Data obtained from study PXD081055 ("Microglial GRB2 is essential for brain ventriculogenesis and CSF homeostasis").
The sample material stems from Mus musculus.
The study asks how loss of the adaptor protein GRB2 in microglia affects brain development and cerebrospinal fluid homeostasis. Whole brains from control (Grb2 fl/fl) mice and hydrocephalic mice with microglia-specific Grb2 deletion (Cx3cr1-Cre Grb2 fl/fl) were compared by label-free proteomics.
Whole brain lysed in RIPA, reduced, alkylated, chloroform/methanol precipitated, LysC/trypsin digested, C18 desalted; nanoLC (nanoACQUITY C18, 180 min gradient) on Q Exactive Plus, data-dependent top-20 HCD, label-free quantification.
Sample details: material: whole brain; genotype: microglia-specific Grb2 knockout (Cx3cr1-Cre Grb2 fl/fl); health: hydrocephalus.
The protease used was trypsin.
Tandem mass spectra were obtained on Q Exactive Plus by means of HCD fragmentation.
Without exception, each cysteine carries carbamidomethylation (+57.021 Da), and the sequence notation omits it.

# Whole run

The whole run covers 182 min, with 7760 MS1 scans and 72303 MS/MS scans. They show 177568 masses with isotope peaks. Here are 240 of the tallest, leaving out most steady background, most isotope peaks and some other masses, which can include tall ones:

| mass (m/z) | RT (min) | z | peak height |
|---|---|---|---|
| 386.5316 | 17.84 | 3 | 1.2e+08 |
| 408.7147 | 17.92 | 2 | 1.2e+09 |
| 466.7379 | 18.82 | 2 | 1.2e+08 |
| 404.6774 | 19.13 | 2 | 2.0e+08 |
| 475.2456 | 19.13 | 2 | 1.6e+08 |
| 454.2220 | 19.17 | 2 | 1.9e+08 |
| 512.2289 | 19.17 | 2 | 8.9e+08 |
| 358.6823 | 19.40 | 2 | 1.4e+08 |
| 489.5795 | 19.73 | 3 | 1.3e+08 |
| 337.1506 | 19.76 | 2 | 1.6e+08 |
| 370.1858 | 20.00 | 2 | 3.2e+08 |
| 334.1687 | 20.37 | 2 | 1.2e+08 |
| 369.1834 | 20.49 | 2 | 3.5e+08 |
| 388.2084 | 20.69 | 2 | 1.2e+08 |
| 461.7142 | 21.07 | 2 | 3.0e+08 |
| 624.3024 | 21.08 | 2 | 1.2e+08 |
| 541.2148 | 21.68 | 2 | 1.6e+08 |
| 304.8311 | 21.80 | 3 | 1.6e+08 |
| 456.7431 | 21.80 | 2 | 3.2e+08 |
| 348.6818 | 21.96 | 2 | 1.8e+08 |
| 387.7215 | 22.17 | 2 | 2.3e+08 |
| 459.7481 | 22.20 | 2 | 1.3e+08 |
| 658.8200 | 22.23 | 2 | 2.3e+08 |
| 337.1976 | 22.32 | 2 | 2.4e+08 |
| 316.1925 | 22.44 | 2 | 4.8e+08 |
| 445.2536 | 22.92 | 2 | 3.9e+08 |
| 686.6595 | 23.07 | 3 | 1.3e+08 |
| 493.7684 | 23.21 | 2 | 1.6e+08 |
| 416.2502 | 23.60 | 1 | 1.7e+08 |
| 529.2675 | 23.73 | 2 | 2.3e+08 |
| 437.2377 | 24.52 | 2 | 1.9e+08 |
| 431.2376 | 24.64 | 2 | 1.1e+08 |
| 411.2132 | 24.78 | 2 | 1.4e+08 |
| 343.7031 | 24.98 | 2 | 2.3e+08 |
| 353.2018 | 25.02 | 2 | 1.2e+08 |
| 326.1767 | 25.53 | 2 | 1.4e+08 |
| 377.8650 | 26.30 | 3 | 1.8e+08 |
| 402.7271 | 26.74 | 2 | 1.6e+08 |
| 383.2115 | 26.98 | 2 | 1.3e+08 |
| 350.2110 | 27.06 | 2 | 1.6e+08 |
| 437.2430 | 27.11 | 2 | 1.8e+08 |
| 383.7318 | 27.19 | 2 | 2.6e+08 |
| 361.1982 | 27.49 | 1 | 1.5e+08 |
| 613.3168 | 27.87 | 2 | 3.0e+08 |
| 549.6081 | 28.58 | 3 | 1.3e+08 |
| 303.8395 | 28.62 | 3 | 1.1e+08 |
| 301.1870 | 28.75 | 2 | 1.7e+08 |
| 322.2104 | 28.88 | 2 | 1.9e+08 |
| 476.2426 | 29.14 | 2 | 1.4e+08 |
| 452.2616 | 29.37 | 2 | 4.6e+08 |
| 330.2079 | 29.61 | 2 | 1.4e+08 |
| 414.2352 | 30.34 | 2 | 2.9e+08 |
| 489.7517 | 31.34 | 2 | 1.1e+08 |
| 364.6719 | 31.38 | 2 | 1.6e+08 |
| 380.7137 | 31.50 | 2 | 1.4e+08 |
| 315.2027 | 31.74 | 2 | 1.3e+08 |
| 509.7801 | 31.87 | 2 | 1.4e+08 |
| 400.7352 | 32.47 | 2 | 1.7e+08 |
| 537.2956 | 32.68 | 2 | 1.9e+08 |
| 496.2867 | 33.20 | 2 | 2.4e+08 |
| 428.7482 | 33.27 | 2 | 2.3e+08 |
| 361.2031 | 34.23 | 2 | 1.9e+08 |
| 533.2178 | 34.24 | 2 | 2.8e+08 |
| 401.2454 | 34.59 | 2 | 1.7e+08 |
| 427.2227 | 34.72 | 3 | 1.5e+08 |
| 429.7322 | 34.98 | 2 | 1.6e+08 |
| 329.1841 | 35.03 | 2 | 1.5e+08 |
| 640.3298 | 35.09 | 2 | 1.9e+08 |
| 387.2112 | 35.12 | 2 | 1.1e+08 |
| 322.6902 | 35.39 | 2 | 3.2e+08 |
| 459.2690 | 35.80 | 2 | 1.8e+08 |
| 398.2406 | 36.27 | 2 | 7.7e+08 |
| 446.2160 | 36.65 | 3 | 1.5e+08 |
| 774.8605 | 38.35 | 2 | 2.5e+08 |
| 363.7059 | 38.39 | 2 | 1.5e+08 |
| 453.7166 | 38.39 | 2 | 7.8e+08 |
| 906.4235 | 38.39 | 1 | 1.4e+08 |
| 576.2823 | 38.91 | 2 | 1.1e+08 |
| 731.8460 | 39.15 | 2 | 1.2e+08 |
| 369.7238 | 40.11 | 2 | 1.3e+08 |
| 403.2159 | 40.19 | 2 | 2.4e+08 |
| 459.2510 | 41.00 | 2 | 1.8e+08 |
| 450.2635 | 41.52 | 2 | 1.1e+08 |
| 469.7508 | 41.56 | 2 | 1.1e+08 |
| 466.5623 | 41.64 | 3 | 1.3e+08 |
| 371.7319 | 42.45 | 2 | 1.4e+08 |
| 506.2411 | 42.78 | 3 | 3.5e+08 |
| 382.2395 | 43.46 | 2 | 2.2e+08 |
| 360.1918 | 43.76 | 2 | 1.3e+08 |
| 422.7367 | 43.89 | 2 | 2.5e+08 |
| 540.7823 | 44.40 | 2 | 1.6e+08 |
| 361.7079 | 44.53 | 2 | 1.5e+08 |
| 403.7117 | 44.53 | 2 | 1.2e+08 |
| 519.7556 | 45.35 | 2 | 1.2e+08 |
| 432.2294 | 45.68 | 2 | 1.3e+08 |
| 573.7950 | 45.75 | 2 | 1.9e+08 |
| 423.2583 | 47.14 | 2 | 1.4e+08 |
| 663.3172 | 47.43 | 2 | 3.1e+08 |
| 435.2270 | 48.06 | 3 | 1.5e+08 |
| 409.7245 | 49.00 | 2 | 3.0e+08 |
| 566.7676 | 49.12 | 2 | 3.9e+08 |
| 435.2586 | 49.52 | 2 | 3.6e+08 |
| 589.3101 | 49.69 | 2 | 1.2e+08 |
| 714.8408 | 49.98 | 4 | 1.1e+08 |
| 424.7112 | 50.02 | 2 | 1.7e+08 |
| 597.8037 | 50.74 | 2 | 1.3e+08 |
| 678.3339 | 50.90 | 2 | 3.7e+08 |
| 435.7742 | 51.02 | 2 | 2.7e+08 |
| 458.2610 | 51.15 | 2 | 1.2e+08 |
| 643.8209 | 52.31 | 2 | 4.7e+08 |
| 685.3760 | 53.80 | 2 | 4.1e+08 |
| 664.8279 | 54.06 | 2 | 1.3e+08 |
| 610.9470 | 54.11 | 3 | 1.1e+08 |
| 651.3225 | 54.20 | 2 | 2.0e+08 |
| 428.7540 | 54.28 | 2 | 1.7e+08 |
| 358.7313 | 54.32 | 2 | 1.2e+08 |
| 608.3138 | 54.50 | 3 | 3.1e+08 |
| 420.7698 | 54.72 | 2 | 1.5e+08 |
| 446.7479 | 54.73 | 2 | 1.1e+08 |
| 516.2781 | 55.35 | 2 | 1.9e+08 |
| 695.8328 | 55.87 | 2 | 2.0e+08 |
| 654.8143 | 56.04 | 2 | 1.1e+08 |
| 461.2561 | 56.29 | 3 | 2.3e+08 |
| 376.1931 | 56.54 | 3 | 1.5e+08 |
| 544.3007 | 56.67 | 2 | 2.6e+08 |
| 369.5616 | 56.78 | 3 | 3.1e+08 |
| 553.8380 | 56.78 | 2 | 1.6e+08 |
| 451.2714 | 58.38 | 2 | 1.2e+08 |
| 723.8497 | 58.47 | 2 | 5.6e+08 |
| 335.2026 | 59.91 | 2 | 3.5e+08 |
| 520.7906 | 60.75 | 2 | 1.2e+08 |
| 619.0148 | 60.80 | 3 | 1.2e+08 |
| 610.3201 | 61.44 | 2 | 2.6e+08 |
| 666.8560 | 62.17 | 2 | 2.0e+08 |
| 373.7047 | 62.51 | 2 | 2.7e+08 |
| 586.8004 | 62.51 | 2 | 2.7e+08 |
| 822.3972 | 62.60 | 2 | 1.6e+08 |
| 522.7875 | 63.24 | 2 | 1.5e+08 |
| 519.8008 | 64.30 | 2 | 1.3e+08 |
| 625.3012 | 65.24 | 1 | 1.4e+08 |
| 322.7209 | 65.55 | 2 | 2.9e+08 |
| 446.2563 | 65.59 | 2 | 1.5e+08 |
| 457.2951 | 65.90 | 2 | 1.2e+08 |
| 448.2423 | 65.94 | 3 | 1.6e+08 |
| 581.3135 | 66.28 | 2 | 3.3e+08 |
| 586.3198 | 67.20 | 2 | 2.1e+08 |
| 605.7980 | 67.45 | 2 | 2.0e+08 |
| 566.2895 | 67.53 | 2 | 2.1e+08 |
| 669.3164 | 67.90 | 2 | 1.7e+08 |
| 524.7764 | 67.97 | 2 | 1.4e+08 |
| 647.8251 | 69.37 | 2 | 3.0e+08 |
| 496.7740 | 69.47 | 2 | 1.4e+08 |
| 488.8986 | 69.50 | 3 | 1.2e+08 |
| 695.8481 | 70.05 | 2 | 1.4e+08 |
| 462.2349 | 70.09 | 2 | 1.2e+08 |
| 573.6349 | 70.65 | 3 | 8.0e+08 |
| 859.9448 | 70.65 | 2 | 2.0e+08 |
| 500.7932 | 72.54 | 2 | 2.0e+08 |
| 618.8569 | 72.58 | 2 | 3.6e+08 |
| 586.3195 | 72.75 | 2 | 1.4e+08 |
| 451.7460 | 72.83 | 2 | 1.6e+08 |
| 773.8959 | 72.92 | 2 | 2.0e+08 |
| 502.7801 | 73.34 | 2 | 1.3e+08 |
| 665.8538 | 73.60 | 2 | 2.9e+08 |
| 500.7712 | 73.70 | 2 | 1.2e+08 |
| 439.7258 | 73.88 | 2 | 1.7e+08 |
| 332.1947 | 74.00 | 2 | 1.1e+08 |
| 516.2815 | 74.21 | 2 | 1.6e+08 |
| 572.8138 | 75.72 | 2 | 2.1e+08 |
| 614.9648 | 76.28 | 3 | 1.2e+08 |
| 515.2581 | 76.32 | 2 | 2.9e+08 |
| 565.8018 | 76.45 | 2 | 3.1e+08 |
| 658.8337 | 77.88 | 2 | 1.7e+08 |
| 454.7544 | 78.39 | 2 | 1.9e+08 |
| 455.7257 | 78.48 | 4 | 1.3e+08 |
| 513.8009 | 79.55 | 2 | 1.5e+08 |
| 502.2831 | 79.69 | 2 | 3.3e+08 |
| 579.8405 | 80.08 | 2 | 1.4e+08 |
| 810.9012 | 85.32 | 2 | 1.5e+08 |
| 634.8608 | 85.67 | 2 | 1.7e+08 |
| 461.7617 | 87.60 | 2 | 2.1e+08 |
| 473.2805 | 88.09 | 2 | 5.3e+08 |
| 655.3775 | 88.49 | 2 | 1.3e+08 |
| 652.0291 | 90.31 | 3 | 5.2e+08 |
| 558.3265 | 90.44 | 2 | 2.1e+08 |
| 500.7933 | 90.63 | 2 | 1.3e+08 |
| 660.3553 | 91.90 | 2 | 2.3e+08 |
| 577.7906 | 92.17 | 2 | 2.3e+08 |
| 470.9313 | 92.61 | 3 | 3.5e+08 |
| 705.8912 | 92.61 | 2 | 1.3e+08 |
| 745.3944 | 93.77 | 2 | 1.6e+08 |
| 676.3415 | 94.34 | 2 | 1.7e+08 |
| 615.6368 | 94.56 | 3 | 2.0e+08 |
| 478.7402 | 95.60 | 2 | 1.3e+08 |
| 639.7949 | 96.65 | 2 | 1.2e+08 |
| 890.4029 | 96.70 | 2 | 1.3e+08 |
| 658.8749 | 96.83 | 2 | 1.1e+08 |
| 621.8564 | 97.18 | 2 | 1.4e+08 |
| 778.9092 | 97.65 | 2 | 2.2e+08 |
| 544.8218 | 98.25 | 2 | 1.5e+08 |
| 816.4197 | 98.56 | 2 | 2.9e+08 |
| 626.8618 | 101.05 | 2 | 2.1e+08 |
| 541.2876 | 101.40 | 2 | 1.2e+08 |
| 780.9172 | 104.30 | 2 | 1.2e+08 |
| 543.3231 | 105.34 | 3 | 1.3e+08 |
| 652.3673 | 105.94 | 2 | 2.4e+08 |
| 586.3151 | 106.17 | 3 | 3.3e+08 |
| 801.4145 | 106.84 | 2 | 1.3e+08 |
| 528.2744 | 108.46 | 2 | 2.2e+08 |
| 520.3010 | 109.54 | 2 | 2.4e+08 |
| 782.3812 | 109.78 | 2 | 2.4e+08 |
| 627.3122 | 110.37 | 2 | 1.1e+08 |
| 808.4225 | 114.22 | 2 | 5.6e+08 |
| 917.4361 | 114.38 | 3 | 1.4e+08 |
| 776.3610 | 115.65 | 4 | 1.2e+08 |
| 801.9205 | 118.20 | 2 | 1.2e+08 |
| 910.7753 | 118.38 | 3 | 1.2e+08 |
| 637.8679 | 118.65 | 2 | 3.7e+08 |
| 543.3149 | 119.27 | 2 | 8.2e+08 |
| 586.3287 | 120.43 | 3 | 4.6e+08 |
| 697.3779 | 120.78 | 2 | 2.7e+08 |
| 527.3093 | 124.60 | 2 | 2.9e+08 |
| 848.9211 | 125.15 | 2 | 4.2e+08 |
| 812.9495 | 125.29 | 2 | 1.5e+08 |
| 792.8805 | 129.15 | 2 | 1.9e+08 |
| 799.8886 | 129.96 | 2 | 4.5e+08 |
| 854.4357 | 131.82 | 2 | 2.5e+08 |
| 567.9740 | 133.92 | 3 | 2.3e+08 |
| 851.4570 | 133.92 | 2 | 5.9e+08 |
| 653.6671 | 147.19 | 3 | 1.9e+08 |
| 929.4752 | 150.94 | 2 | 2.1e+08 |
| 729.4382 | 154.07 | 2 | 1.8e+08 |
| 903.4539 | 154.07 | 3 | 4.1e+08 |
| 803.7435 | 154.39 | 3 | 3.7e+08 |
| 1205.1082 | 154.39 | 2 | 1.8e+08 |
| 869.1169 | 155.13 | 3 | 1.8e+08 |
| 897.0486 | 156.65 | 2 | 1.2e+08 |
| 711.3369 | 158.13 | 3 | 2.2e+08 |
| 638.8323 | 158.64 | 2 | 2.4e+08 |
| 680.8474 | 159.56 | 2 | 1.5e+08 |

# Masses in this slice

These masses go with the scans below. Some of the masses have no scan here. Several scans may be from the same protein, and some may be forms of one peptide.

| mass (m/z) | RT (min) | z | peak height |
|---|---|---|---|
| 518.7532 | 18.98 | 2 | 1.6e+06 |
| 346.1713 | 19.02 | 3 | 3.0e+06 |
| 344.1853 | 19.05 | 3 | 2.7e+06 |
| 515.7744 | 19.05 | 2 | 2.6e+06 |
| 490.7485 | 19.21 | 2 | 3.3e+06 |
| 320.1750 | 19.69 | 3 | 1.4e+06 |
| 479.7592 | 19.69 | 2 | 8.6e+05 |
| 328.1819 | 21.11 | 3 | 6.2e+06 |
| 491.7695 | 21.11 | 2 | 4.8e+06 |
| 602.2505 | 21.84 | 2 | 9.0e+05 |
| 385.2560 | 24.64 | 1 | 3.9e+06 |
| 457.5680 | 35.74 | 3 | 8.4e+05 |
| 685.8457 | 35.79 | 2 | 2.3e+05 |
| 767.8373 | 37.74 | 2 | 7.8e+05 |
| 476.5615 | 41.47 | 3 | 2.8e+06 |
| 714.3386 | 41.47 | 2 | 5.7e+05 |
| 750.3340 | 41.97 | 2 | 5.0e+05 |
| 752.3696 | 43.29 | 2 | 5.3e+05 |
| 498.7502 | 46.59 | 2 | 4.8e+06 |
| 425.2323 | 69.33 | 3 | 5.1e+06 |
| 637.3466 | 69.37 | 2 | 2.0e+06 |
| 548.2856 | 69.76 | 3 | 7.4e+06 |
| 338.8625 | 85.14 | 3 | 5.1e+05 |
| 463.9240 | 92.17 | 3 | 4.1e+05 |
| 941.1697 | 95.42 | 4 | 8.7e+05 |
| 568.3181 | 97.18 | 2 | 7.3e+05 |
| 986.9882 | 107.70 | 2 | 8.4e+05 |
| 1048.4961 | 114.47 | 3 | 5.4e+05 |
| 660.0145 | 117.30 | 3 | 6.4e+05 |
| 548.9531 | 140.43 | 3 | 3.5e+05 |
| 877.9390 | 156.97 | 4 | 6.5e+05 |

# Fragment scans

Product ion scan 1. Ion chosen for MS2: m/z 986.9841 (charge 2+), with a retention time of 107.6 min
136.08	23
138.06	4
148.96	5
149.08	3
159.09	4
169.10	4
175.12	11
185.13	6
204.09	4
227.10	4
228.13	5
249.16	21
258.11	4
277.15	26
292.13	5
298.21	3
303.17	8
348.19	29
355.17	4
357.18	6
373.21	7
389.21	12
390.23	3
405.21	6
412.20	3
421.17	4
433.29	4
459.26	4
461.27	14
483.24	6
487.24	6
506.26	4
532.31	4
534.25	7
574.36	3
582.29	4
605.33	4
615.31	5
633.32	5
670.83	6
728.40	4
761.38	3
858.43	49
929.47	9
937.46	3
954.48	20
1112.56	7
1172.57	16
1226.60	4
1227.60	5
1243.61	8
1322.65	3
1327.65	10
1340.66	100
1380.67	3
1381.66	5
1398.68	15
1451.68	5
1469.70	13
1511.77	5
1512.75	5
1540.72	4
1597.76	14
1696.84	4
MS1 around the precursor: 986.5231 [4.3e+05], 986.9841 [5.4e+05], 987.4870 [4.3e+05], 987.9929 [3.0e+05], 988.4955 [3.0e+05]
Assignment: YLVGAEPAWGAPGTVDVDR, probability 0.90
From: Mitochondrial-processing peptidase subunit alpha (Pmpca, Q9DC61)
Explained peaks:
| m/z | ion |
|---|---|
| 136.08 | immonium Y |
| 159.09 | immonium W |
| 169.10 | internal PA |
| 175.12 | y1 |
| 227.10 | internal EP |
| 228.13 | internal VGA |
| 249.16 | a2 |
| 258.11 | internal GAE |
| 277.15 | b2 |
| 357.18 | internal VGAE |
| 389.21 | y3 |
| 412.20 | internal PAWG |
| 483.24 | internal PAWGA |
| 605.33 | a6 |
| 615.31 | b6-H2O |
| 633.32 | b6 |
| 670.83 | y13 2+ |
| 761.38 | y7 |
| 858.43 | y8 |
| 929.47 | y9 |
| 1172.57 | y11 |
| 1243.61 | y12 |
| 1322.65 | y13-H2O |
| 1340.66 | y13 |
| 1451.68 | y14-H2O |
| 1469.70 | y14 |
| 1597.76 | y16 |

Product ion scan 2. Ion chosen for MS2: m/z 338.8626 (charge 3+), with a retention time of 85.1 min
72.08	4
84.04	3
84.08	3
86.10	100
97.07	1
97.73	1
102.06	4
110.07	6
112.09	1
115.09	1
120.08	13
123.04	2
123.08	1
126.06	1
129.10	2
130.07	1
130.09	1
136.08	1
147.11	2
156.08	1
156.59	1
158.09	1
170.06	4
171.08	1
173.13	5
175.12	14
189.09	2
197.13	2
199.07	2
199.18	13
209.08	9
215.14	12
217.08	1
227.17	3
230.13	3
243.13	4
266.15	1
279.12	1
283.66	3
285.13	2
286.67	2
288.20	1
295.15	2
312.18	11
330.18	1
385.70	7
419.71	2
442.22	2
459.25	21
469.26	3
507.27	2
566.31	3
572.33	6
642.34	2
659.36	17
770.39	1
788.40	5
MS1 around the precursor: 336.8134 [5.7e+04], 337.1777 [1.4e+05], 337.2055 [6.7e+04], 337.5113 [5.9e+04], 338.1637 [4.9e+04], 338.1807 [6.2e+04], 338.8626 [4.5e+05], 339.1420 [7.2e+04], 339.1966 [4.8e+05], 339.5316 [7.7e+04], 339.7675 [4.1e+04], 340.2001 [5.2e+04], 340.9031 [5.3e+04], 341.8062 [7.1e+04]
Assignment: LLESIFHR, probability 0.99
From: Ubiquitin-conjugating enzyme E2 Q1 (Ube2q1, Q7TSS2)
Explained peaks:
| m/z | ion |
|---|---|
| 84.04 | immonium E-H2O |
| 86.10 | immonium L/I |
| 102.06 | immonium E |
| 110.07 | immonium H |
| 112.09 | immonium R-NH3 |
| 120.08 | immonium F |
| 156.59 | y2 2+ |
| 158.09 | y1-NH3 |
| 175.12 | y1 |
| 189.09 | internal ES-CO |
| 199.07 | internal ES-H2O |
| 199.18 | a2 |
| 215.14 | internal LE-CO |
| 217.08 | internal ES |
| 227.17 | b2 |
| 230.13 | y3 2+ |
| 243.13 | internal LE |
| 285.13 | internal FH |
| 286.67 | y4 2+ |
| 295.15 | y2-NH3 |
| 312.18 | y2 |
| 330.18 | y5 2+ |
| 385.70 | y6-H2O 2+ |
| 442.22 | y3-NH3 |
| 459.25 | y3 |
| 572.33 | y4 |
| 642.34 | y5-NH3 |
| 659.36 | y5 |
| 770.39 | y6-H2O |
| 788.40 | y6 |

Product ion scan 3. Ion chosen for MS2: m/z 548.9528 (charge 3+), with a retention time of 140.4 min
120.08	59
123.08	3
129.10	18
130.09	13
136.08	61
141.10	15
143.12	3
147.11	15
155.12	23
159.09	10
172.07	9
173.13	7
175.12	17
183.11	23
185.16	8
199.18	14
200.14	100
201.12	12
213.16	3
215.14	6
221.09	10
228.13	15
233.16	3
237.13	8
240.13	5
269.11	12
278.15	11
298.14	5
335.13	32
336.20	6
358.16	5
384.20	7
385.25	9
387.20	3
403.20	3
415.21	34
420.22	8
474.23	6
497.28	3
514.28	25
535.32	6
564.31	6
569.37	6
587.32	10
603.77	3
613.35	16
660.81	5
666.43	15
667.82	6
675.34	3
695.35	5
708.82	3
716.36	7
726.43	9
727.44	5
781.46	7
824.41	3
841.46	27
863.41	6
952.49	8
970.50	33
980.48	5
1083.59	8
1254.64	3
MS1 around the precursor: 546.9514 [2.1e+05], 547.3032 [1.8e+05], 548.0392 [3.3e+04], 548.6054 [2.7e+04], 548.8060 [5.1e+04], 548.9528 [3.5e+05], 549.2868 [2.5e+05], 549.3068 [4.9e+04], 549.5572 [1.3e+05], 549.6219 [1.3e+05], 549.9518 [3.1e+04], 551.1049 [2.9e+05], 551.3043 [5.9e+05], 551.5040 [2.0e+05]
Assignment: NIYGNIEDLVVHMK, probability 0.99
From: Alkyldihydroxyacetonephosphate synthase, peroxisomal (Agps, Q8C0I1)
Explained peaks:
| m/z | ion |
|---|---|
| 129.10 | y1-H2O |
| 130.09 | y1-NH3 |
| 136.08 | immonium Y |
| 147.11 | y1 |
| 172.07 | internal GN |
| 185.16 | internal LV-CO |
| 200.14 | a2 |
| 213.16 | internal LV |
| 221.09 | internal YG |
| 228.13 | b2 |
| 237.13 | internal VH |
| 269.11 | internal HM |
| 278.15 | y2 |
| 335.13 | internal YGN |
| 336.20 | internal VVH |
| 358.16 | internal IED |
| 415.21 | y3 |
| 514.28 | y4 |
| 613.35 | y5 |
| 675.34 | b6 |
| 726.43 | y6 |
| 841.46 | y7 |
| 952.49 | y8-H2O |
| 970.50 | y8 |
| 1083.59 | y9 |
| 1254.64 | y11 |

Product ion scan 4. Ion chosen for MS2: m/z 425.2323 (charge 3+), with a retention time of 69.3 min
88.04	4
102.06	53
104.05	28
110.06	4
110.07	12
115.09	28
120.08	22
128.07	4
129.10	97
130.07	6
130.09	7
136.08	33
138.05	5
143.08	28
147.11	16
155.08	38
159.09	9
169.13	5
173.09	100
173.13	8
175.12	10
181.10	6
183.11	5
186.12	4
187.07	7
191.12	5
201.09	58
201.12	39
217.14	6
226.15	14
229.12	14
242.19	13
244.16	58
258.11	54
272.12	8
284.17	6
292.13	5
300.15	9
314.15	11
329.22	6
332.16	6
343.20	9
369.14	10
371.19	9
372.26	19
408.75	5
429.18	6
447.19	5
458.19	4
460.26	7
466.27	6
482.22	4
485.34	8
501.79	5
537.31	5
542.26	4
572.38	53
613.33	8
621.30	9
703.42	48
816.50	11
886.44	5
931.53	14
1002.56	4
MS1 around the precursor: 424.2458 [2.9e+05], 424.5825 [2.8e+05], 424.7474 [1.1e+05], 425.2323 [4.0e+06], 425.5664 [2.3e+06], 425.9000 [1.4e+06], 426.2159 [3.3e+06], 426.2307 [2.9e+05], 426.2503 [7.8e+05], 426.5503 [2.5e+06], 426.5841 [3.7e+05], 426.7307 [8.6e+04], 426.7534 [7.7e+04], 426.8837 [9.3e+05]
Assignment: AEAADLMSLKPK, probability 0.99
From: Peroxiredoxin-like 2A (Prxl2a, Q9CYH2)
Explained peaks:
| m/z | ion |
|---|---|
| 88.04 | immonium D |
| 102.06 | immonium E |
| 104.05 | immonium M |
| 115.09 | internal AA-CO |
| 129.10 | y1-H2O |
| 130.09 | y1-NH3 |
| 143.08 | internal AA |
| 147.11 | y1 |
| 173.09 | a2 |
| 173.13 | internal SL-CO |
| 183.11 | internal SL-H2O |
| 187.07 | internal AD |
| 201.09 | b2 |
| 201.12 | internal SL |
| 226.15 | y2-H2O |
| 229.12 | internal DL |
| 242.19 | internal LK |
| 244.16 | y2 |
| 258.11 | internal AAD |
| 272.12 | b3 |
| 300.15 | internal ADL |
| 314.15 | internal LMS-H2O |
| 329.22 | internal SLK |
| 332.16 | internal LMS |
| 371.19 | internal AADL |
| 372.26 | y3 |
| 408.75 | y7 2+ |
| 447.19 | internal DLMS |
| 458.19 | b5 |
| 460.26 | internal MSLK |
| 466.27 | y8 2+ |
| 485.34 | y4 |
| 501.79 | y9 2+ |
| 537.31 | y10 2+ |
| 572.38 | y5 |
| 703.42 | y6 |
| 816.50 | y7 |
| 931.53 | y8 |
| 1002.56 | y9 |

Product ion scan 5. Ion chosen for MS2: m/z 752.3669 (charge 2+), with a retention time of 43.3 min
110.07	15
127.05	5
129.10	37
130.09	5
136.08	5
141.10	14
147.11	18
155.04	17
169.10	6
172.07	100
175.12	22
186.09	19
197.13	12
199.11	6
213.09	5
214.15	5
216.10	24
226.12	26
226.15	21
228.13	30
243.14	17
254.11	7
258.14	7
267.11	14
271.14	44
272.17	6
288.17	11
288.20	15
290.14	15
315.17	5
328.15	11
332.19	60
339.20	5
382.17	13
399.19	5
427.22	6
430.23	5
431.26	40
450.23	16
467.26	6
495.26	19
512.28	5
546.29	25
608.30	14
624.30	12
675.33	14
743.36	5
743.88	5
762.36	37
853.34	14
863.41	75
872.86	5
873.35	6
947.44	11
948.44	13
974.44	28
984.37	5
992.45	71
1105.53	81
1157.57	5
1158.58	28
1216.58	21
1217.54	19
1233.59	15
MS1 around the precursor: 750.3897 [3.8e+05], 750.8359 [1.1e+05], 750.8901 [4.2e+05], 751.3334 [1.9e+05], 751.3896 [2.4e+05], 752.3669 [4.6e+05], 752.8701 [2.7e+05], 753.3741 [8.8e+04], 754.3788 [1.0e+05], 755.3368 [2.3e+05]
Assignment: GNVQLETSEDVGQK, probability 0.99
From: Inositol-trisphosphate 3-kinase A (Itpka, Q8R071)
Explained peaks:
| m/z | ion |
|---|---|
| 129.10 | y1-H2O |
| 130.09 | y1-NH3 |
| 147.11 | y1 |
| 155.04 | b2-NH3 |
| 172.07 | b2 |
| 186.09 | internal GQ |
| 228.13 | internal VQ |
| 243.14 | a3 |
| 254.11 | b3-NH3 |
| 258.14 | y2-NH3 |
| 271.14 | b3 |
| 315.17 | y3-NH3 |
| 332.19 | y3 |
| 382.17 | b4-NH3 |
| 399.19 | b4 |
| 431.26 | y4 |
| 495.26 | b5-NH3 |
| 512.28 | b5 |
| 546.29 | y5 |
| 608.30 | y11-H2O 2+ |
| 624.30 | b6-NH3 |
| 675.33 | y6 |
| 743.36 | precursor-H2O 2+ |
| 762.36 | y7 |
| 863.41 | y8 |
| 974.44 | y9-H2O |
| 992.45 | y9 |
| 1105.53 | y10 |
| 1216.58 | y11-NH3 |
| 1233.59 | y11 |

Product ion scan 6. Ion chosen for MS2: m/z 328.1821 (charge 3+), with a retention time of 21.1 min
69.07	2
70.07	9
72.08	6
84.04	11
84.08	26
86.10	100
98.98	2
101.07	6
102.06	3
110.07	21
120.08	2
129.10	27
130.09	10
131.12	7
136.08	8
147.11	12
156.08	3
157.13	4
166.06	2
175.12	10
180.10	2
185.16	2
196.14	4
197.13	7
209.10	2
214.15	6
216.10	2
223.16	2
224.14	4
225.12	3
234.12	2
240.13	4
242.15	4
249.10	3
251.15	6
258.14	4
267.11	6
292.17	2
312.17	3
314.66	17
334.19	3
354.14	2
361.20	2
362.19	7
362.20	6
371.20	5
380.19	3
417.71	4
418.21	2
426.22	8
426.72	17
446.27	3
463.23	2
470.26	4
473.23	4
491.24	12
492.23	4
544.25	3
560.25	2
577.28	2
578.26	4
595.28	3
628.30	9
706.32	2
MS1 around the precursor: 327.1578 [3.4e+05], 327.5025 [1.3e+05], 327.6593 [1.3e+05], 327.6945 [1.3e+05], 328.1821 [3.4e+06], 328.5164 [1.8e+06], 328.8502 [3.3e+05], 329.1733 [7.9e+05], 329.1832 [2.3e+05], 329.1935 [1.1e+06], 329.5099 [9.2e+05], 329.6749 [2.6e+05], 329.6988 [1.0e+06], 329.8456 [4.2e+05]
Assignment: LQLHESQK, probability 0.99
From: Src substrate cortactin (Cttn, Q60598)
Explained peaks:
| m/z | ion |
|---|---|
| 84.04 | immonium E-H2O |
| 84.08 | immonium K-NH3 |
| 86.10 | immonium L/I |
| 101.07 | immonium Q |
| 102.06 | immonium E |
| 110.07 | immonium H |
| 129.10 | y1-H2O |
| 130.09 | y1-NH3 |
| 147.11 | y1 |
| 214.15 | a2 |
| 216.10 | internal SQ |
| 223.16 | internal LH-CO |
| 224.14 | b2-H2O |
| 225.12 | b2-NH3 |
| 242.15 | b2 |
| 249.10 | internal HE-H2O |
| 251.15 | internal LH |
| 258.14 | y2-NH3 |
| 267.11 | internal HE |
| 314.66 | y5 2+ |
| 354.14 | internal HES |
| 362.20 | y3 |
| 371.20 | y6 2+ |
| 380.19 | internal LHE |
| 426.22 | y7-H2O 2+ |
| 426.72 | y7-NH3 2+ |
| 473.23 | y4-H2O |
| 628.30 | y5 |

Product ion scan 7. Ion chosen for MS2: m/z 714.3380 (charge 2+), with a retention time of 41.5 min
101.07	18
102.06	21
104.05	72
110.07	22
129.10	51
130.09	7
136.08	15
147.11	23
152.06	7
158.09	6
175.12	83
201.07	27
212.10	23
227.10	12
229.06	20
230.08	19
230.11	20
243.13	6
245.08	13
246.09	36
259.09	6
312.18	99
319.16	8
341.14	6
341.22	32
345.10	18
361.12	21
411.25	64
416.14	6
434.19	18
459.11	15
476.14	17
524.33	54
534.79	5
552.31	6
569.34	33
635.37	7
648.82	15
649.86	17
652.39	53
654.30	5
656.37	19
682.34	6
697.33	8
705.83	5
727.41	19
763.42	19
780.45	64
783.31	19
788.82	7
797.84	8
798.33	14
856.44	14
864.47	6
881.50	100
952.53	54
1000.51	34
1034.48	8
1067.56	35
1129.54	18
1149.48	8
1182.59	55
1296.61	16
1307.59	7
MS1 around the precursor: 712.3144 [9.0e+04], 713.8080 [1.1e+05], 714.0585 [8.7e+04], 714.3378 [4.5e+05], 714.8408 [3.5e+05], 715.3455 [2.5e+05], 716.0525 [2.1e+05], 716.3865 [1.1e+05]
Assignment: MNDDATQQLVHR, probability 0.99
From: Copine-4 (Cpne4, Q8BLR2)
Explained peaks:
| m/z | ion |
|---|---|
| 101.07 | immonium Q |
| 104.05 | immonium M |
| 110.07 | immonium H |
| 158.09 | y1-NH3 |
| 175.12 | y1 |
| 212.10 | internal TQ-H2O |
| 229.06 | b2-NH3 |
| 230.08 | internal ND |
| 230.11 | internal TQ |
| 246.09 | b2 |
| 312.18 | y2 |
| 341.22 | internal QLV |
| 345.10 | internal NDD |
| 361.12 | b3 |
| 411.25 | y3 |
| 416.14 | internal NDDA |
| 459.11 | b4-NH3 |
| 476.14 | b4 |
| 524.33 | y4 |
| 635.37 | y5-NH3 |
| 648.82 | y11 2+ |
| 652.39 | y5 |
| 705.83 | precursor-NH3 2+ |
| 763.42 | y6-NH3 |
| 780.45 | y6 |
| 864.47 | y7-NH3 |
| 881.50 | y7 |
| 952.53 | y8 |
| 1067.56 | y9 |
| 1182.59 | y10 |

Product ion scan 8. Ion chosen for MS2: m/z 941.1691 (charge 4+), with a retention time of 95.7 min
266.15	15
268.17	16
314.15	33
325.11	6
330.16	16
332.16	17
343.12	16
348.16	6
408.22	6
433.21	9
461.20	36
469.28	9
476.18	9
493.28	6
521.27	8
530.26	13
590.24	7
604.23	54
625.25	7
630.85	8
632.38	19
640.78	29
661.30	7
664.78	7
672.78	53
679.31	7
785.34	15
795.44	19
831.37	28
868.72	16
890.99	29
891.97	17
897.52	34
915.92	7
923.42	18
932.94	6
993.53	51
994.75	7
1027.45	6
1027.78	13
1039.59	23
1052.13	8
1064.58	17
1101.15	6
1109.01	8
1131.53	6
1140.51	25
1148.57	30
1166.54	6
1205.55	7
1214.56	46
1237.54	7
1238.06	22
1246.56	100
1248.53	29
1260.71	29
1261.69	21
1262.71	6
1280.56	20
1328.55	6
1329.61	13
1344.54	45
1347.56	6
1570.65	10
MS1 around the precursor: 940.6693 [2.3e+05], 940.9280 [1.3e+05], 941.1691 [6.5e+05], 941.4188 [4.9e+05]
Assignment: no peptide assigned

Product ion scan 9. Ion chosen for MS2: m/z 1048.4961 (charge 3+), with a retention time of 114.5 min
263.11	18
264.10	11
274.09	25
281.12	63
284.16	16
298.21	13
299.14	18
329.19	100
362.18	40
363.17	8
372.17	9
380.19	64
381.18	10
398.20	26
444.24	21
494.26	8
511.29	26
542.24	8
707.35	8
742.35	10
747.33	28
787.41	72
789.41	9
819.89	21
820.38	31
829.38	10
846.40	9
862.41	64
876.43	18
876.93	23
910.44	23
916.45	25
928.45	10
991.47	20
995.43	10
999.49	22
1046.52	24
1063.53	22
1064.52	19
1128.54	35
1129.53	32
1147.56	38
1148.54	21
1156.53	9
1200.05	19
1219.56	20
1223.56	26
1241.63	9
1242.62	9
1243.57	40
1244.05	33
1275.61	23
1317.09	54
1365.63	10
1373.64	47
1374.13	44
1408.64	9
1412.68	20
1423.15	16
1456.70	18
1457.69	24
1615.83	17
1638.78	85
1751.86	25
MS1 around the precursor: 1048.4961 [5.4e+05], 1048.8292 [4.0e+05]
Assignment: NPSVIFSSCGDLDLPEHQTSLVSSEDGPR, probability 0.99
From: Protein furry homolog (Fry, E9Q8I9)
Explained peaks:
| m/z | ion |
|---|---|
| 281.12 | b3-H2O |
| 284.16 | internal PSV |
| 299.14 | b3 |
| 329.19 | y3 |
| 380.19 | b4-H2O |
| 381.18 | b4-NH3 |
| 398.20 | b4 |
| 494.26 | b5-NH3 |
| 511.29 | b5 |
| 747.33 | y7 |
| 819.89 | y15 2+ |
| 829.38 | y8-NH3 |
| 846.40 | y8 |
| 876.43 | y16 2+ |
| 876.93 | y16 2+ iso1 |
| 1046.52 | y10 |
| 1147.56 | y11 |
| 1156.53 | y21 2+ |
| 1200.05 | y22 2+ |
| 1243.57 | y23 2+ |
| 1275.61 | y12 |
| 1317.09 | y24 2+ |
| 1373.64 | y25 2+ |
| 1412.68 | y13 |
| 1457.69 | y27-H2O 2+ |
| 1638.78 | y15 |
| 1751.86 | y16 |

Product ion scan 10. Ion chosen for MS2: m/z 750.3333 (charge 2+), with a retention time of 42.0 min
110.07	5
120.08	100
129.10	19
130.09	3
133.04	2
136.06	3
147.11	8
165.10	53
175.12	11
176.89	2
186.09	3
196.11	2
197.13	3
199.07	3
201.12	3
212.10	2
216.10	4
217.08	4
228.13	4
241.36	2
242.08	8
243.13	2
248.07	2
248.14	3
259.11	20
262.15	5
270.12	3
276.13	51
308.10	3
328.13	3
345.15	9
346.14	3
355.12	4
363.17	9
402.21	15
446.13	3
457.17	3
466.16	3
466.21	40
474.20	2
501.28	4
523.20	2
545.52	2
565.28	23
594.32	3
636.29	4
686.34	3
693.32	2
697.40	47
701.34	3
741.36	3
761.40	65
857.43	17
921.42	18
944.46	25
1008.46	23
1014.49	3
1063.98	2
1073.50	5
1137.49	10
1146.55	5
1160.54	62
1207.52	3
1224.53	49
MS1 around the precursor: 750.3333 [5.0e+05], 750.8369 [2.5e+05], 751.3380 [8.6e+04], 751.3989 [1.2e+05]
Assignment: FQSESCPVVGM(ox)SR, probability 0.99
From: Kinesin-like protein KIF1A (Kif1a, P33173)
Explained peaks:
| m/z | ion |
|---|---|
| 120.08 | immonium F |
| 133.04 | immonium C(cam) |
| 175.12 | y1 |
| 197.13 | internal PV |
| 199.07 | internal SE-H2O |
| 216.10 | internal QS |
| 217.08 | internal SE |
| 248.07 | internal SC |
| 248.14 | a2 |
| 259.11 | b2-NH3 |
| 262.15 | y2 |
| 276.13 | b2 |
| 345.15 | b3-H2O |
| 363.17 | b3 |
| 402.21 | y4-CH4SO |
| 466.21 | y4 |
| 474.20 | b4-H2O |
| 501.28 | y5-CH4SO |
| 565.28 | y5 |
| 697.40 | y7-CH4SO |
| 761.40 | y7 |
| 921.42 | y8 |
| 944.46 | y9-CH4SO |
| 1008.46 | y9 |
| 1073.50 | y10-CH4SO |
| 1160.54 | y11-CH4SO |
| 1207.52 | y11-NH3 |
| 1224.53 | y11 |

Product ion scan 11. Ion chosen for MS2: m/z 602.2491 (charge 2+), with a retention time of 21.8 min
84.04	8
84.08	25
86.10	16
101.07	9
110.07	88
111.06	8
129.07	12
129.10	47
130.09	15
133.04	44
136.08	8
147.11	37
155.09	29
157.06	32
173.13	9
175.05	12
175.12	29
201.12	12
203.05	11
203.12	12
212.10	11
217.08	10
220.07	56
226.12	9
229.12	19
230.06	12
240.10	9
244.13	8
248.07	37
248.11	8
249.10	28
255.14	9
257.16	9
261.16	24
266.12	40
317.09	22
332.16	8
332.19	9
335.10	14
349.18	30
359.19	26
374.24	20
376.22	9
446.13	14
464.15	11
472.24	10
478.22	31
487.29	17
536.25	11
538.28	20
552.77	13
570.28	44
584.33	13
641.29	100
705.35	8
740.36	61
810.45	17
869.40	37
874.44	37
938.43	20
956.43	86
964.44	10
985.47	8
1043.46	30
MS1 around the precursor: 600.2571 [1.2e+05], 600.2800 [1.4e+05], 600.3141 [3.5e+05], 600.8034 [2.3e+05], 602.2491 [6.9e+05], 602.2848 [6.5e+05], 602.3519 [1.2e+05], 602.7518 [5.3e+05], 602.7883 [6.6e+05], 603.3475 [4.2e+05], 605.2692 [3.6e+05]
Assignment: CSSEVYESSR, probability 0.99
From: Copine-4 (Cpne4, Q8BLR2)
Explained peaks:
| m/z | ion |
|---|---|
| 84.04 | immonium E-H2O |
| 133.04 | a1 |
| 136.08 | immonium Y |
| 175.12 | y1 |
| 201.12 | internal EV-CO |
| 217.08 | internal SE |
| 220.07 | a2 |
| 229.12 | internal EV |
| 230.06 | b2-H2O |
| 248.07 | b2 |
| 317.09 | b3-H2O |
| 335.10 | b3 |
| 349.18 | y3 |
| 446.13 | b4-H2O |
| 464.15 | b4 |
| 478.22 | y4 |
| 641.29 | y5 |
| 740.36 | y6 |
| 869.40 | y7 |
| 956.43 | y8 |
| 1043.46 | y9 |

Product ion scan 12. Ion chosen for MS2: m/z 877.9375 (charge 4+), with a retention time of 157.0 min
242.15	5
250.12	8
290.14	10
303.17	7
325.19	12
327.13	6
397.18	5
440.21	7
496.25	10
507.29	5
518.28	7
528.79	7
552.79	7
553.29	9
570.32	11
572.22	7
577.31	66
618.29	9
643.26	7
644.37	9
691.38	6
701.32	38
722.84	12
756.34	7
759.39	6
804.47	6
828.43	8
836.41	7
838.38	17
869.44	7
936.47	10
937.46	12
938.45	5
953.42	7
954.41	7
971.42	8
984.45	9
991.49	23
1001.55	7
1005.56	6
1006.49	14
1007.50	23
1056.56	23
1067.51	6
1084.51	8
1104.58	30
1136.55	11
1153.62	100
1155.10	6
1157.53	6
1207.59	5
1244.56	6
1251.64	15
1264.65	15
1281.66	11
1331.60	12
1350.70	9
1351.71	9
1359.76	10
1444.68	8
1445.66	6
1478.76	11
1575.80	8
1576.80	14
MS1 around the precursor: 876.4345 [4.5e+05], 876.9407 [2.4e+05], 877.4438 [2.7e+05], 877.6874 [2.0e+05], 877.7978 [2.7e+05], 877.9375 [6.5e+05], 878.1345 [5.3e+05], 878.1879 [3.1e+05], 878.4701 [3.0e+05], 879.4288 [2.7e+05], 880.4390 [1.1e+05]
Assignment: NTPETDEALIDPNILSLNILSSGYVHPAQDDR via the M+1 peak, probability 0.90
From: Kinesin-like protein KIF1A (Kif1a, P33173)
Explained peaks:
| m/z | ion |
|---|---|
| 290.14 | y2 |
| 325.19 | internal PNI |
| 327.13 | internal DPN |
| 440.21 | internal IDPN |
| 572.22 | internal PETDE |
| 643.26 | internal PETDEA |
| 701.32 | y6 |
| 722.84 | y13 2+ |
| 836.41 | y15 2+ |
| 838.38 | y7 |
| 936.47 | y17 2+ |
| 937.46 | y8 |
| 953.42 | b9-H2O |
| 954.41 | b9-NH3 |
| 971.42 | b9 |
| 1084.51 | b10 |
| 1155.10 | y21 2+ |
| 1157.53 | y10 |
| 1244.56 | y11 |
| 1331.60 | y12 |
| 1444.68 | y13 |

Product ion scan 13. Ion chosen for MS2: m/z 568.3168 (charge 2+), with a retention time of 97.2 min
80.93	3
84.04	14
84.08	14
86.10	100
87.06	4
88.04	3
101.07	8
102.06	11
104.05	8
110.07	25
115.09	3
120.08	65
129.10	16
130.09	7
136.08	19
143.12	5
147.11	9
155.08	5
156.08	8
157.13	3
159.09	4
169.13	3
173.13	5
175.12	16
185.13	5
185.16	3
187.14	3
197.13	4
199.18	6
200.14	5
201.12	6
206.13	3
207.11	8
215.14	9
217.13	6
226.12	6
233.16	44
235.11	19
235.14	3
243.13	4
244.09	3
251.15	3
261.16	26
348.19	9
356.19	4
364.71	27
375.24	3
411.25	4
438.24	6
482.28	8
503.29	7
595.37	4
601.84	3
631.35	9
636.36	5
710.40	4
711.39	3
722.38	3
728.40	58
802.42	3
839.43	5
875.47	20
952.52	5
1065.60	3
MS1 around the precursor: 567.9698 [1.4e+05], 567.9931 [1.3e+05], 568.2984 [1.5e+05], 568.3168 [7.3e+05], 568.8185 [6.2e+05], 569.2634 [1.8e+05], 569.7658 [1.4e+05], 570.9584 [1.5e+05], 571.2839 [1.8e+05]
Assignment: FLFPQQSLR, probability 0.99
From: Protein furry homolog (Fry, E9Q8I9)
Explained peaks:
| m/z | ion |
|---|---|
| 84.04 | immonium Q-NH3 |
| 86.10 | immonium L/I |
| 101.07 | immonium Q |
| 120.08 | immonium F |
| 173.13 | internal SL-CO |
| 175.12 | y1 |
| 201.12 | internal SL |
| 226.12 | internal PQ |
| 233.16 | a2 |
| 261.16 | b2 |
| 356.19 | y6-NH3 2+ |
| 364.71 | y6 2+ |
| 375.24 | y3 |
| 438.24 | y7 2+ |
| 503.29 | y4 |
| 631.35 | y5 |
| 710.40 | y6-H2O |
| 728.40 | y6 |
| 875.47 | y7 |

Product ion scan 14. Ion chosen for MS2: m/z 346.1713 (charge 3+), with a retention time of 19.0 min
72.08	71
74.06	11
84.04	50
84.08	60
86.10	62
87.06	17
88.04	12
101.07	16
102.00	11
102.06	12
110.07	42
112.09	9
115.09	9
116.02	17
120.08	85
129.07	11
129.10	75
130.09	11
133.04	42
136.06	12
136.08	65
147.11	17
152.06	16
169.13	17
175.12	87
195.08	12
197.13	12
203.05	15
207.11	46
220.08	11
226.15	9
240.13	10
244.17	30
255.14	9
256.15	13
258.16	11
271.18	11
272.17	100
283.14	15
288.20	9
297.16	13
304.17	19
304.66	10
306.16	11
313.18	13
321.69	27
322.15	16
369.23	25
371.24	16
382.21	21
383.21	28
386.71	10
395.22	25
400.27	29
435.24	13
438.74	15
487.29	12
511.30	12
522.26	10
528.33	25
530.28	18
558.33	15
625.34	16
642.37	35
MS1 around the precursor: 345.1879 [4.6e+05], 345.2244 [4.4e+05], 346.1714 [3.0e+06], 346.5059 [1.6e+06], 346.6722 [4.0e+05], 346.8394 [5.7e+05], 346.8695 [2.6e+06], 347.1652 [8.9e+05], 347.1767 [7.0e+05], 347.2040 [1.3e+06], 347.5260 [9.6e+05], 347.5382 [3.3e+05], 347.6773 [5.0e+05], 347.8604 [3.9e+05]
Assignment: CSFNQKPR, probability 0.99
From: FXYD domain-containing ion transport regulator 6 (Fxyd6, Q9D164)
Explained peaks:
| m/z | ion |
|---|---|
| 84.04 | immonium Q-NH3 |
| 84.08 | immonium K-NH3 |
| 87.06 | immonium N |
| 101.07 | immonium Q |
| 112.09 | immonium R-NH3 |
| 120.08 | immonium F |
| 133.04 | a1 |
| 175.12 | y1 |
| 220.08 | a2 |
| 255.14 | y2-NH3 |
| 256.15 | y4-NH3 2+ |
| 272.17 | y2 |
| 313.18 | y5-NH3 2+ |
| 321.69 | y5 2+ |
| 386.71 | y6-NH3 2+ |
| 395.22 | y6 2+ |
| 400.27 | y3 |
| 438.74 | y7 2+ |
| 511.30 | y4-NH3 |
| 528.33 | y4 |
| 625.34 | y5-NH3 |
| 642.37 | y5 |

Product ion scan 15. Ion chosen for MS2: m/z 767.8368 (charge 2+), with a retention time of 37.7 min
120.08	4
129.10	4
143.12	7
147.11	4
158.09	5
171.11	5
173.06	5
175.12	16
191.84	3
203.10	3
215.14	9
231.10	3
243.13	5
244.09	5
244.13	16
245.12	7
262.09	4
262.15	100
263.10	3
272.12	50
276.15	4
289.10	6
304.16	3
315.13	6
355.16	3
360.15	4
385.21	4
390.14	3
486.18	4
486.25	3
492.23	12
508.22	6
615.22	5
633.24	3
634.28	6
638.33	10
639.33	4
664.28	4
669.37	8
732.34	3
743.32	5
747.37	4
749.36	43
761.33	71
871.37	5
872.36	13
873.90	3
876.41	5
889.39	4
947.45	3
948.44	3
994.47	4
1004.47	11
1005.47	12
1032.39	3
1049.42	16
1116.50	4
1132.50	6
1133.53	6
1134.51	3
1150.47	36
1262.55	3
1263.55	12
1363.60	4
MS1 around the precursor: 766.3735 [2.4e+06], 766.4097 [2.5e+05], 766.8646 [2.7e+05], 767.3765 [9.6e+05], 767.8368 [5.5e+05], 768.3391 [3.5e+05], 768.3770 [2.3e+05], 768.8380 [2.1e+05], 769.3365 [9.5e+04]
Assignment: DGVITCQPGDSEEK, probability 0.99
From: Protein furry homolog (Fry, E9Q8I9)
Explained peaks:
| m/z | ion |
|---|---|
| 129.10 | y1-H2O |
| 147.11 | y1 |
| 173.06 | b2 |
| 215.14 | internal IT |
| 244.13 | a3 |
| 262.09 | internal TC |
| 272.12 | b3 |
| 276.15 | y2 |
| 289.10 | internal CQ |
| 385.21 | b4 |
| 390.14 | internal TCQ |
| 486.18 | internal PGDSE |
| 486.25 | b5 |
| 492.23 | y4 |
| 664.28 | y6 |
| 743.32 | y7-H2O |
| 761.33 | y7 |
| 871.37 | y8-H2O |
| 872.36 | y8-NH3 |
| 889.39 | y8 |
| 1032.39 | y9-NH3 |
| 1049.42 | y9 |
| 1150.47 | y10 |
| 1263.55 | y11 |
Probably co-isolated: AVTEQGAELSNEER (2+), giving b2 171.11, y1 175.12, y2 304.16, y5 634.28, y6 747.37, y7 876.41, y8 947.45, y9 1004.47

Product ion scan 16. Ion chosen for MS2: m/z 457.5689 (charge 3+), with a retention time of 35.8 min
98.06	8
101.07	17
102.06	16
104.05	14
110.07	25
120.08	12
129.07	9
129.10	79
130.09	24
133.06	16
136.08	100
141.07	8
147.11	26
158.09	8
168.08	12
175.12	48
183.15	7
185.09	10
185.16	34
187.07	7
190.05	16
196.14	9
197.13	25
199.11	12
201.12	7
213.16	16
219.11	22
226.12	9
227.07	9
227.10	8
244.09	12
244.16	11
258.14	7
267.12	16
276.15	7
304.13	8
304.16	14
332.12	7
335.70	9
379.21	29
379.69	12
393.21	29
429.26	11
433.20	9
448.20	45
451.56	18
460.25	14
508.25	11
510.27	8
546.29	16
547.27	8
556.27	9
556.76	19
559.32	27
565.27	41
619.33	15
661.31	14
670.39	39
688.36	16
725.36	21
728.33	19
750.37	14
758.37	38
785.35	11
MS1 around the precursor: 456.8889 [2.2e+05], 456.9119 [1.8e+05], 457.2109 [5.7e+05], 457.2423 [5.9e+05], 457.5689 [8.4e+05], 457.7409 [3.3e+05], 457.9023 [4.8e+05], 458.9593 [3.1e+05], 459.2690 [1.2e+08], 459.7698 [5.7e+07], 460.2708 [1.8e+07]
Assignment: QLQDKPDLEER, probability 0.99
From: Calcium-independent phospholipase A2-gamma (Pnpla8, Q8K1N1)
Explained peaks:
| m/z | ion |
|---|---|
| 101.07 | a1 |
| 102.06 | immonium E |
| 158.09 | y1-NH3 |
| 175.12 | y1 |
| 304.16 | y2 |
| 379.69 | y6 2+ |
| 433.20 | y3 |
| 451.56 | precursor-H2O 3+ |
| 546.29 | y4 |
| 556.27 | y9-H2O 2+ |
| 556.76 | y9-NH3 2+ |
| 565.27 | y9 2+ |
| 661.31 | y5 |
| 758.37 | y6 |
Probably co-isolated: QGYGEGFR (2+), giving y3 379.21, y4 508.25, y6 728.33, y7 785.35

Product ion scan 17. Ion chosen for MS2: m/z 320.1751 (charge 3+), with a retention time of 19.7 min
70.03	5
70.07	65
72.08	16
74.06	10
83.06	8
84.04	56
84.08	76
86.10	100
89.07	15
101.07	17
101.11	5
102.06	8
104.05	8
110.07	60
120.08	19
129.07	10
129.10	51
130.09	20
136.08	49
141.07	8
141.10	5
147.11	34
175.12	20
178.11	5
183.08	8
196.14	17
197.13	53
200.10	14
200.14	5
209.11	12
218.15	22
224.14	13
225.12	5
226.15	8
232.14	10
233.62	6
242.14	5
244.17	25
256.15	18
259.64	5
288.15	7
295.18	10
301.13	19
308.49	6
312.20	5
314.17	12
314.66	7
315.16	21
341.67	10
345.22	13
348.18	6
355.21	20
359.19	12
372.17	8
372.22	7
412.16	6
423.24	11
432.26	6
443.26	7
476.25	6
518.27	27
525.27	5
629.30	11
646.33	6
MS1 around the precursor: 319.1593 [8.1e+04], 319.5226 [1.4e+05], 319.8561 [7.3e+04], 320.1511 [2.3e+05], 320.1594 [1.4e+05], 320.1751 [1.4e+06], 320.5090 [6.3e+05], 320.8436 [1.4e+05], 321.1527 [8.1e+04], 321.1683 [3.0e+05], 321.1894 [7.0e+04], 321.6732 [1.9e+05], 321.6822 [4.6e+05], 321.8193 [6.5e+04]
Assignment: QLAQYHAK, probability 0.99
From: 26S proteasome non-ATPase regulatory subunit 2 (Psmd2, Q8VDM4)
Explained peaks:
| m/z | ion |
|---|---|
| 74.06 | y1 2+ |
| 84.04 | immonium Q-NH3 |
| 84.08 | immonium K-NH3 |
| 86.10 | immonium L/I |
| 101.07 | a1 |
| 101.11 | immonium K |
| 110.07 | immonium H |
| 129.10 | y1-H2O |
| 130.09 | y1-NH3 |
| 136.08 | immonium Y |
| 147.11 | y1 |
| 178.11 | y3 2+ |
| 200.10 | internal AQ |
| 200.14 | y2-H2O |
| 209.11 | internal HA |
| 218.15 | y2 |
| 224.14 | b2-H2O |
| 225.12 | b2-NH3 |
| 259.64 | y4 2+ |
| 295.18 | b3-H2O |
| 301.13 | internal YH |
| 314.17 | precursor-H2O 3+ |
| 315.16 | y5-NH3 2+ |
| 355.21 | y3 |
| 359.19 | y6 2+ |
| 372.17 | internal YHA |
| 423.24 | b4-H2O |
| 518.27 | y4 |
| 629.30 | y5-NH3 |
| 646.33 | y5 |

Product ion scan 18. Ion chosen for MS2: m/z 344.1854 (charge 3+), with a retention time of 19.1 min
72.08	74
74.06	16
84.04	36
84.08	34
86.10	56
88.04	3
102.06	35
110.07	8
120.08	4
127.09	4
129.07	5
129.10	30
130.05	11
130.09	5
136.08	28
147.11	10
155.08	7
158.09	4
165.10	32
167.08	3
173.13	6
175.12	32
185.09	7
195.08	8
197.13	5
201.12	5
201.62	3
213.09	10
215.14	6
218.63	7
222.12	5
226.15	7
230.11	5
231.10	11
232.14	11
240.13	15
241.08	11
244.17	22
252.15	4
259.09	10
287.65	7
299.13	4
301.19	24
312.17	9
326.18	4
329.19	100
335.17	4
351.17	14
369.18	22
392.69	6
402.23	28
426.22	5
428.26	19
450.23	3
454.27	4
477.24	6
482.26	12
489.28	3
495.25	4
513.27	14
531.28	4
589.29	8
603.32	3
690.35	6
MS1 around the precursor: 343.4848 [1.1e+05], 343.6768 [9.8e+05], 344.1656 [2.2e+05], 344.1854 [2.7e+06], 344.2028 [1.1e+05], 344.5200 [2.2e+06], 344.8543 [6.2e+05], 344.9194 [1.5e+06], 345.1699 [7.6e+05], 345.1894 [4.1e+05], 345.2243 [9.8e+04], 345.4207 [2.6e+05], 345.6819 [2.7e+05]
Assignment: EKELETGPK, probability 0.99
From: Src substrate cortactin (Cttn, Q60598)
Explained peaks:
| m/z | ion |
|---|---|
| 74.06 | y1 2+ |
| 84.04 | immonium E-H2O |
| 84.08 | immonium K-NH3 |
| 86.10 | immonium L/I |
| 102.06 | a1 |
| 129.10 | y1-H2O |
| 130.09 | y1-NH3 |
| 147.11 | y1 |
| 185.09 | b3-H2O 2+ |
| 201.62 | y4 2+ |
| 226.15 | y2-H2O |
| 240.13 | b2-H2O |
| 244.17 | y2 |
| 301.19 | y3 |
| 369.18 | b3-H2O |
| 402.23 | y4 |
| 482.26 | b4-H2O |
| 513.27 | y5-H2O |
| 531.28 | y5 |

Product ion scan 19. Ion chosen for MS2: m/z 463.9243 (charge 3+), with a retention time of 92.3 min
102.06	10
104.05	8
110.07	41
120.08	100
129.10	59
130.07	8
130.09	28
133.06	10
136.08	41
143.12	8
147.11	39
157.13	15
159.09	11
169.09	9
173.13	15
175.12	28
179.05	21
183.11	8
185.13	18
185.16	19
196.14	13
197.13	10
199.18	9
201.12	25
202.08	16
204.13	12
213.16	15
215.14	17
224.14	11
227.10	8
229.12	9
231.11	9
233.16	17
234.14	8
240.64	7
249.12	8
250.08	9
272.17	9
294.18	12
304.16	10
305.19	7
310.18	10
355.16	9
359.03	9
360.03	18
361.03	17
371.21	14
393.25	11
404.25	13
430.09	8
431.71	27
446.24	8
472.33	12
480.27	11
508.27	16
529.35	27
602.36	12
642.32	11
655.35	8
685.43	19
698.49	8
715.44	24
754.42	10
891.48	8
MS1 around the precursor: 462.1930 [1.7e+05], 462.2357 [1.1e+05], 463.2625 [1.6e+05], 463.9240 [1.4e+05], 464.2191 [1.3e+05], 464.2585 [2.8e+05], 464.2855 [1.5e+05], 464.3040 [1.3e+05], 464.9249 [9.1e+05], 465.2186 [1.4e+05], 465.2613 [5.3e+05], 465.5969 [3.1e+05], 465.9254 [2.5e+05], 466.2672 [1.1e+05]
Assignment: LSNLAHVMTLYK, probability 0.99
From: Protein furry homolog (Fry, E9Q8I9)
Explained peaks:
| m/z | ion |
|---|---|
| 104.05 | immonium M |
| 110.07 | immonium H |
| 129.10 | y1-H2O |
| 130.09 | y1-NH3 |
| 136.08 | immonium Y |
| 147.11 | y1 |
| 173.13 | a2 |
| 183.11 | b2-H2O |
| 201.12 | b2 |
| 310.18 | y2 |
| 446.24 | y7 2+ |
| 655.35 | y5 |
| 754.42 | y6 |
| 891.48 | y7 |

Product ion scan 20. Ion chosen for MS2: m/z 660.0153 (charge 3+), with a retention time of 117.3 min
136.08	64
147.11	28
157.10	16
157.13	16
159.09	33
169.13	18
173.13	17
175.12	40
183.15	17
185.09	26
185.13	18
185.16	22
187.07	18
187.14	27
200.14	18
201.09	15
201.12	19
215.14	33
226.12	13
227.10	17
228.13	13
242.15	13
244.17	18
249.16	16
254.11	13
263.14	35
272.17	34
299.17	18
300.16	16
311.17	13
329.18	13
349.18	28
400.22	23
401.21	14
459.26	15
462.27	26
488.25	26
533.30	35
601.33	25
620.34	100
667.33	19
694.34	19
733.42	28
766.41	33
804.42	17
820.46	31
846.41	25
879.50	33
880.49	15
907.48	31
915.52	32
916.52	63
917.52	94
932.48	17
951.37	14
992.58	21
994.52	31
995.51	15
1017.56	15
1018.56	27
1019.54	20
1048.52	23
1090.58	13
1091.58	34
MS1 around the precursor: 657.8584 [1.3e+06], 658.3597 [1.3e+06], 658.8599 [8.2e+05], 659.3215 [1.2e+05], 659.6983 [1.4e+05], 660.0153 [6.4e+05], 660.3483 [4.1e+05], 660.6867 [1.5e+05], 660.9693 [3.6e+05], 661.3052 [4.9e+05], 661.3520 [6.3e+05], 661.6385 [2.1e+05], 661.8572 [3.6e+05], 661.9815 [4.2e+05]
Assignment: LTNALVGMSPSSSLSALSSR, probability 0.99
From: a variant or close relative of Kinesin-like protein KIF1A (Kif1a, P33173)
Explained peaks:
| m/z | ion |
|---|---|
| 175.12 | y1 |
| 187.14 | a2 |
| 215.14 | b2 |
| 299.17 | internal NAL |
| 311.17 | b3-H2O |
| 329.18 | b3 |
| 349.18 | y3 |
| 400.22 | b4 |
| 462.27 | y4 |
| 533.30 | y5 |
| 620.34 | y6 |
| 733.42 | y7 |
| 820.46 | y8 |
| 907.48 | y9 |
| 994.52 | y10 |
| 1091.58 | y11 |

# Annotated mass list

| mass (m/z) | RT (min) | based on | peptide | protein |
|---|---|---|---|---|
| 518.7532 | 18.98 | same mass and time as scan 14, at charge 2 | CSFNQKPR | Fxyd6 |
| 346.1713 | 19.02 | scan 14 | CSFNQKPR | Fxyd6 |
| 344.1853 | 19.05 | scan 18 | EKELETGPK | Cttn |
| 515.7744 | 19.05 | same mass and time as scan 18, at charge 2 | EKELETGPK | Cttn |
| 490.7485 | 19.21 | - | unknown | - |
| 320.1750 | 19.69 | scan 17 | QLAQYHAK | Psmd2 |
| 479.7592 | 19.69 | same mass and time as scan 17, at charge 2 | QLAQYHAK | Psmd2 |
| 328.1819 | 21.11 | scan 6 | LQLHESQK | Cttn |
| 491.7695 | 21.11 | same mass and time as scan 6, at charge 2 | LQLHESQK | Cttn |
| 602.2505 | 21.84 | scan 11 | CSSEVYESSR | Cpne4 |
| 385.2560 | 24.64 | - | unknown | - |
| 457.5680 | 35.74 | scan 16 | QLQDKPDLEER | Pnpla8 |
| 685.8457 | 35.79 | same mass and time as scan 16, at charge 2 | QLQDKPDLEER | Pnpla8 |
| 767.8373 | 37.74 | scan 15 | DGVITCQPGDSEEK | Fry |
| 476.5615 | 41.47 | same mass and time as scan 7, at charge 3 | MNDDATQQLVHR | Cpne4 |
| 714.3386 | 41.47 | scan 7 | MNDDATQQLVHR | Cpne4 |
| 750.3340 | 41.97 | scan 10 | FQSESCPVVGM(ox)SR | Kif1a |
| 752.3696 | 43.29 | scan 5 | GNVQLETSEDVGQK | Itpka |
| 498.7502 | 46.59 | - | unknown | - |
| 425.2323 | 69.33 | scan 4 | AEAADLMSLKPK | Prxl2a |
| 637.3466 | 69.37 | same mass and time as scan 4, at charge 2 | AEAADLMSLKPK | Prxl2a |
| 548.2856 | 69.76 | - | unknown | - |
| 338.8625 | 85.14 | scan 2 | LLESIFHR | Ube2q1 |
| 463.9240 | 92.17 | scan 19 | LSNLAHVMTLYK | Fry |
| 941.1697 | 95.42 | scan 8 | unknown | - |
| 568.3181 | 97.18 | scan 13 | FLFPQQSLR | Fry |
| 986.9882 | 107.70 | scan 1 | YLVGAEPAWGAPGTVDVDR | Pmpca |
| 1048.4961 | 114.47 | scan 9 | NPSVIFSSCGDLDLPEHQTSLVSSEDGPR | Fry |
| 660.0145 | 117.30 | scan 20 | LTNALVGMSPSSSLSALSSR | a variant or close relative of Kif1a |
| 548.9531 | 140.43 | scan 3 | NIYGNIEDLVVHMK | Agps |
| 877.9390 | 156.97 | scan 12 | NTPETDEALIDPNILSLNILSSGYVHPAQDDR via the M+1 peak | Kif1a |

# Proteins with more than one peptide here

- Scans 6 and 18: 2 peptides of Src substrate cortactin (Cttn, Q60598). These scans cover residues 71-79 and 256-263 of its 546 residues.
- Scans 7 and 11: 2 peptides of Copine-4 (Cpne4, Q8BLR2). These scans cover residues 184-195 and 544-553 of its 557 residues.
- Scans 9, 13, 15 and 19: 4 peptides of Protein furry homolog (Fry, E9Q8I9). These scans cover residues 1112-1120, 2190-2201, 2421-2449 and 2817-2830 of its 3020 residues.
- Scans 10, 12 and 20: 3 peptides of Kinesin-like protein KIF1A (Kif1a, P33173) or of its close relatives.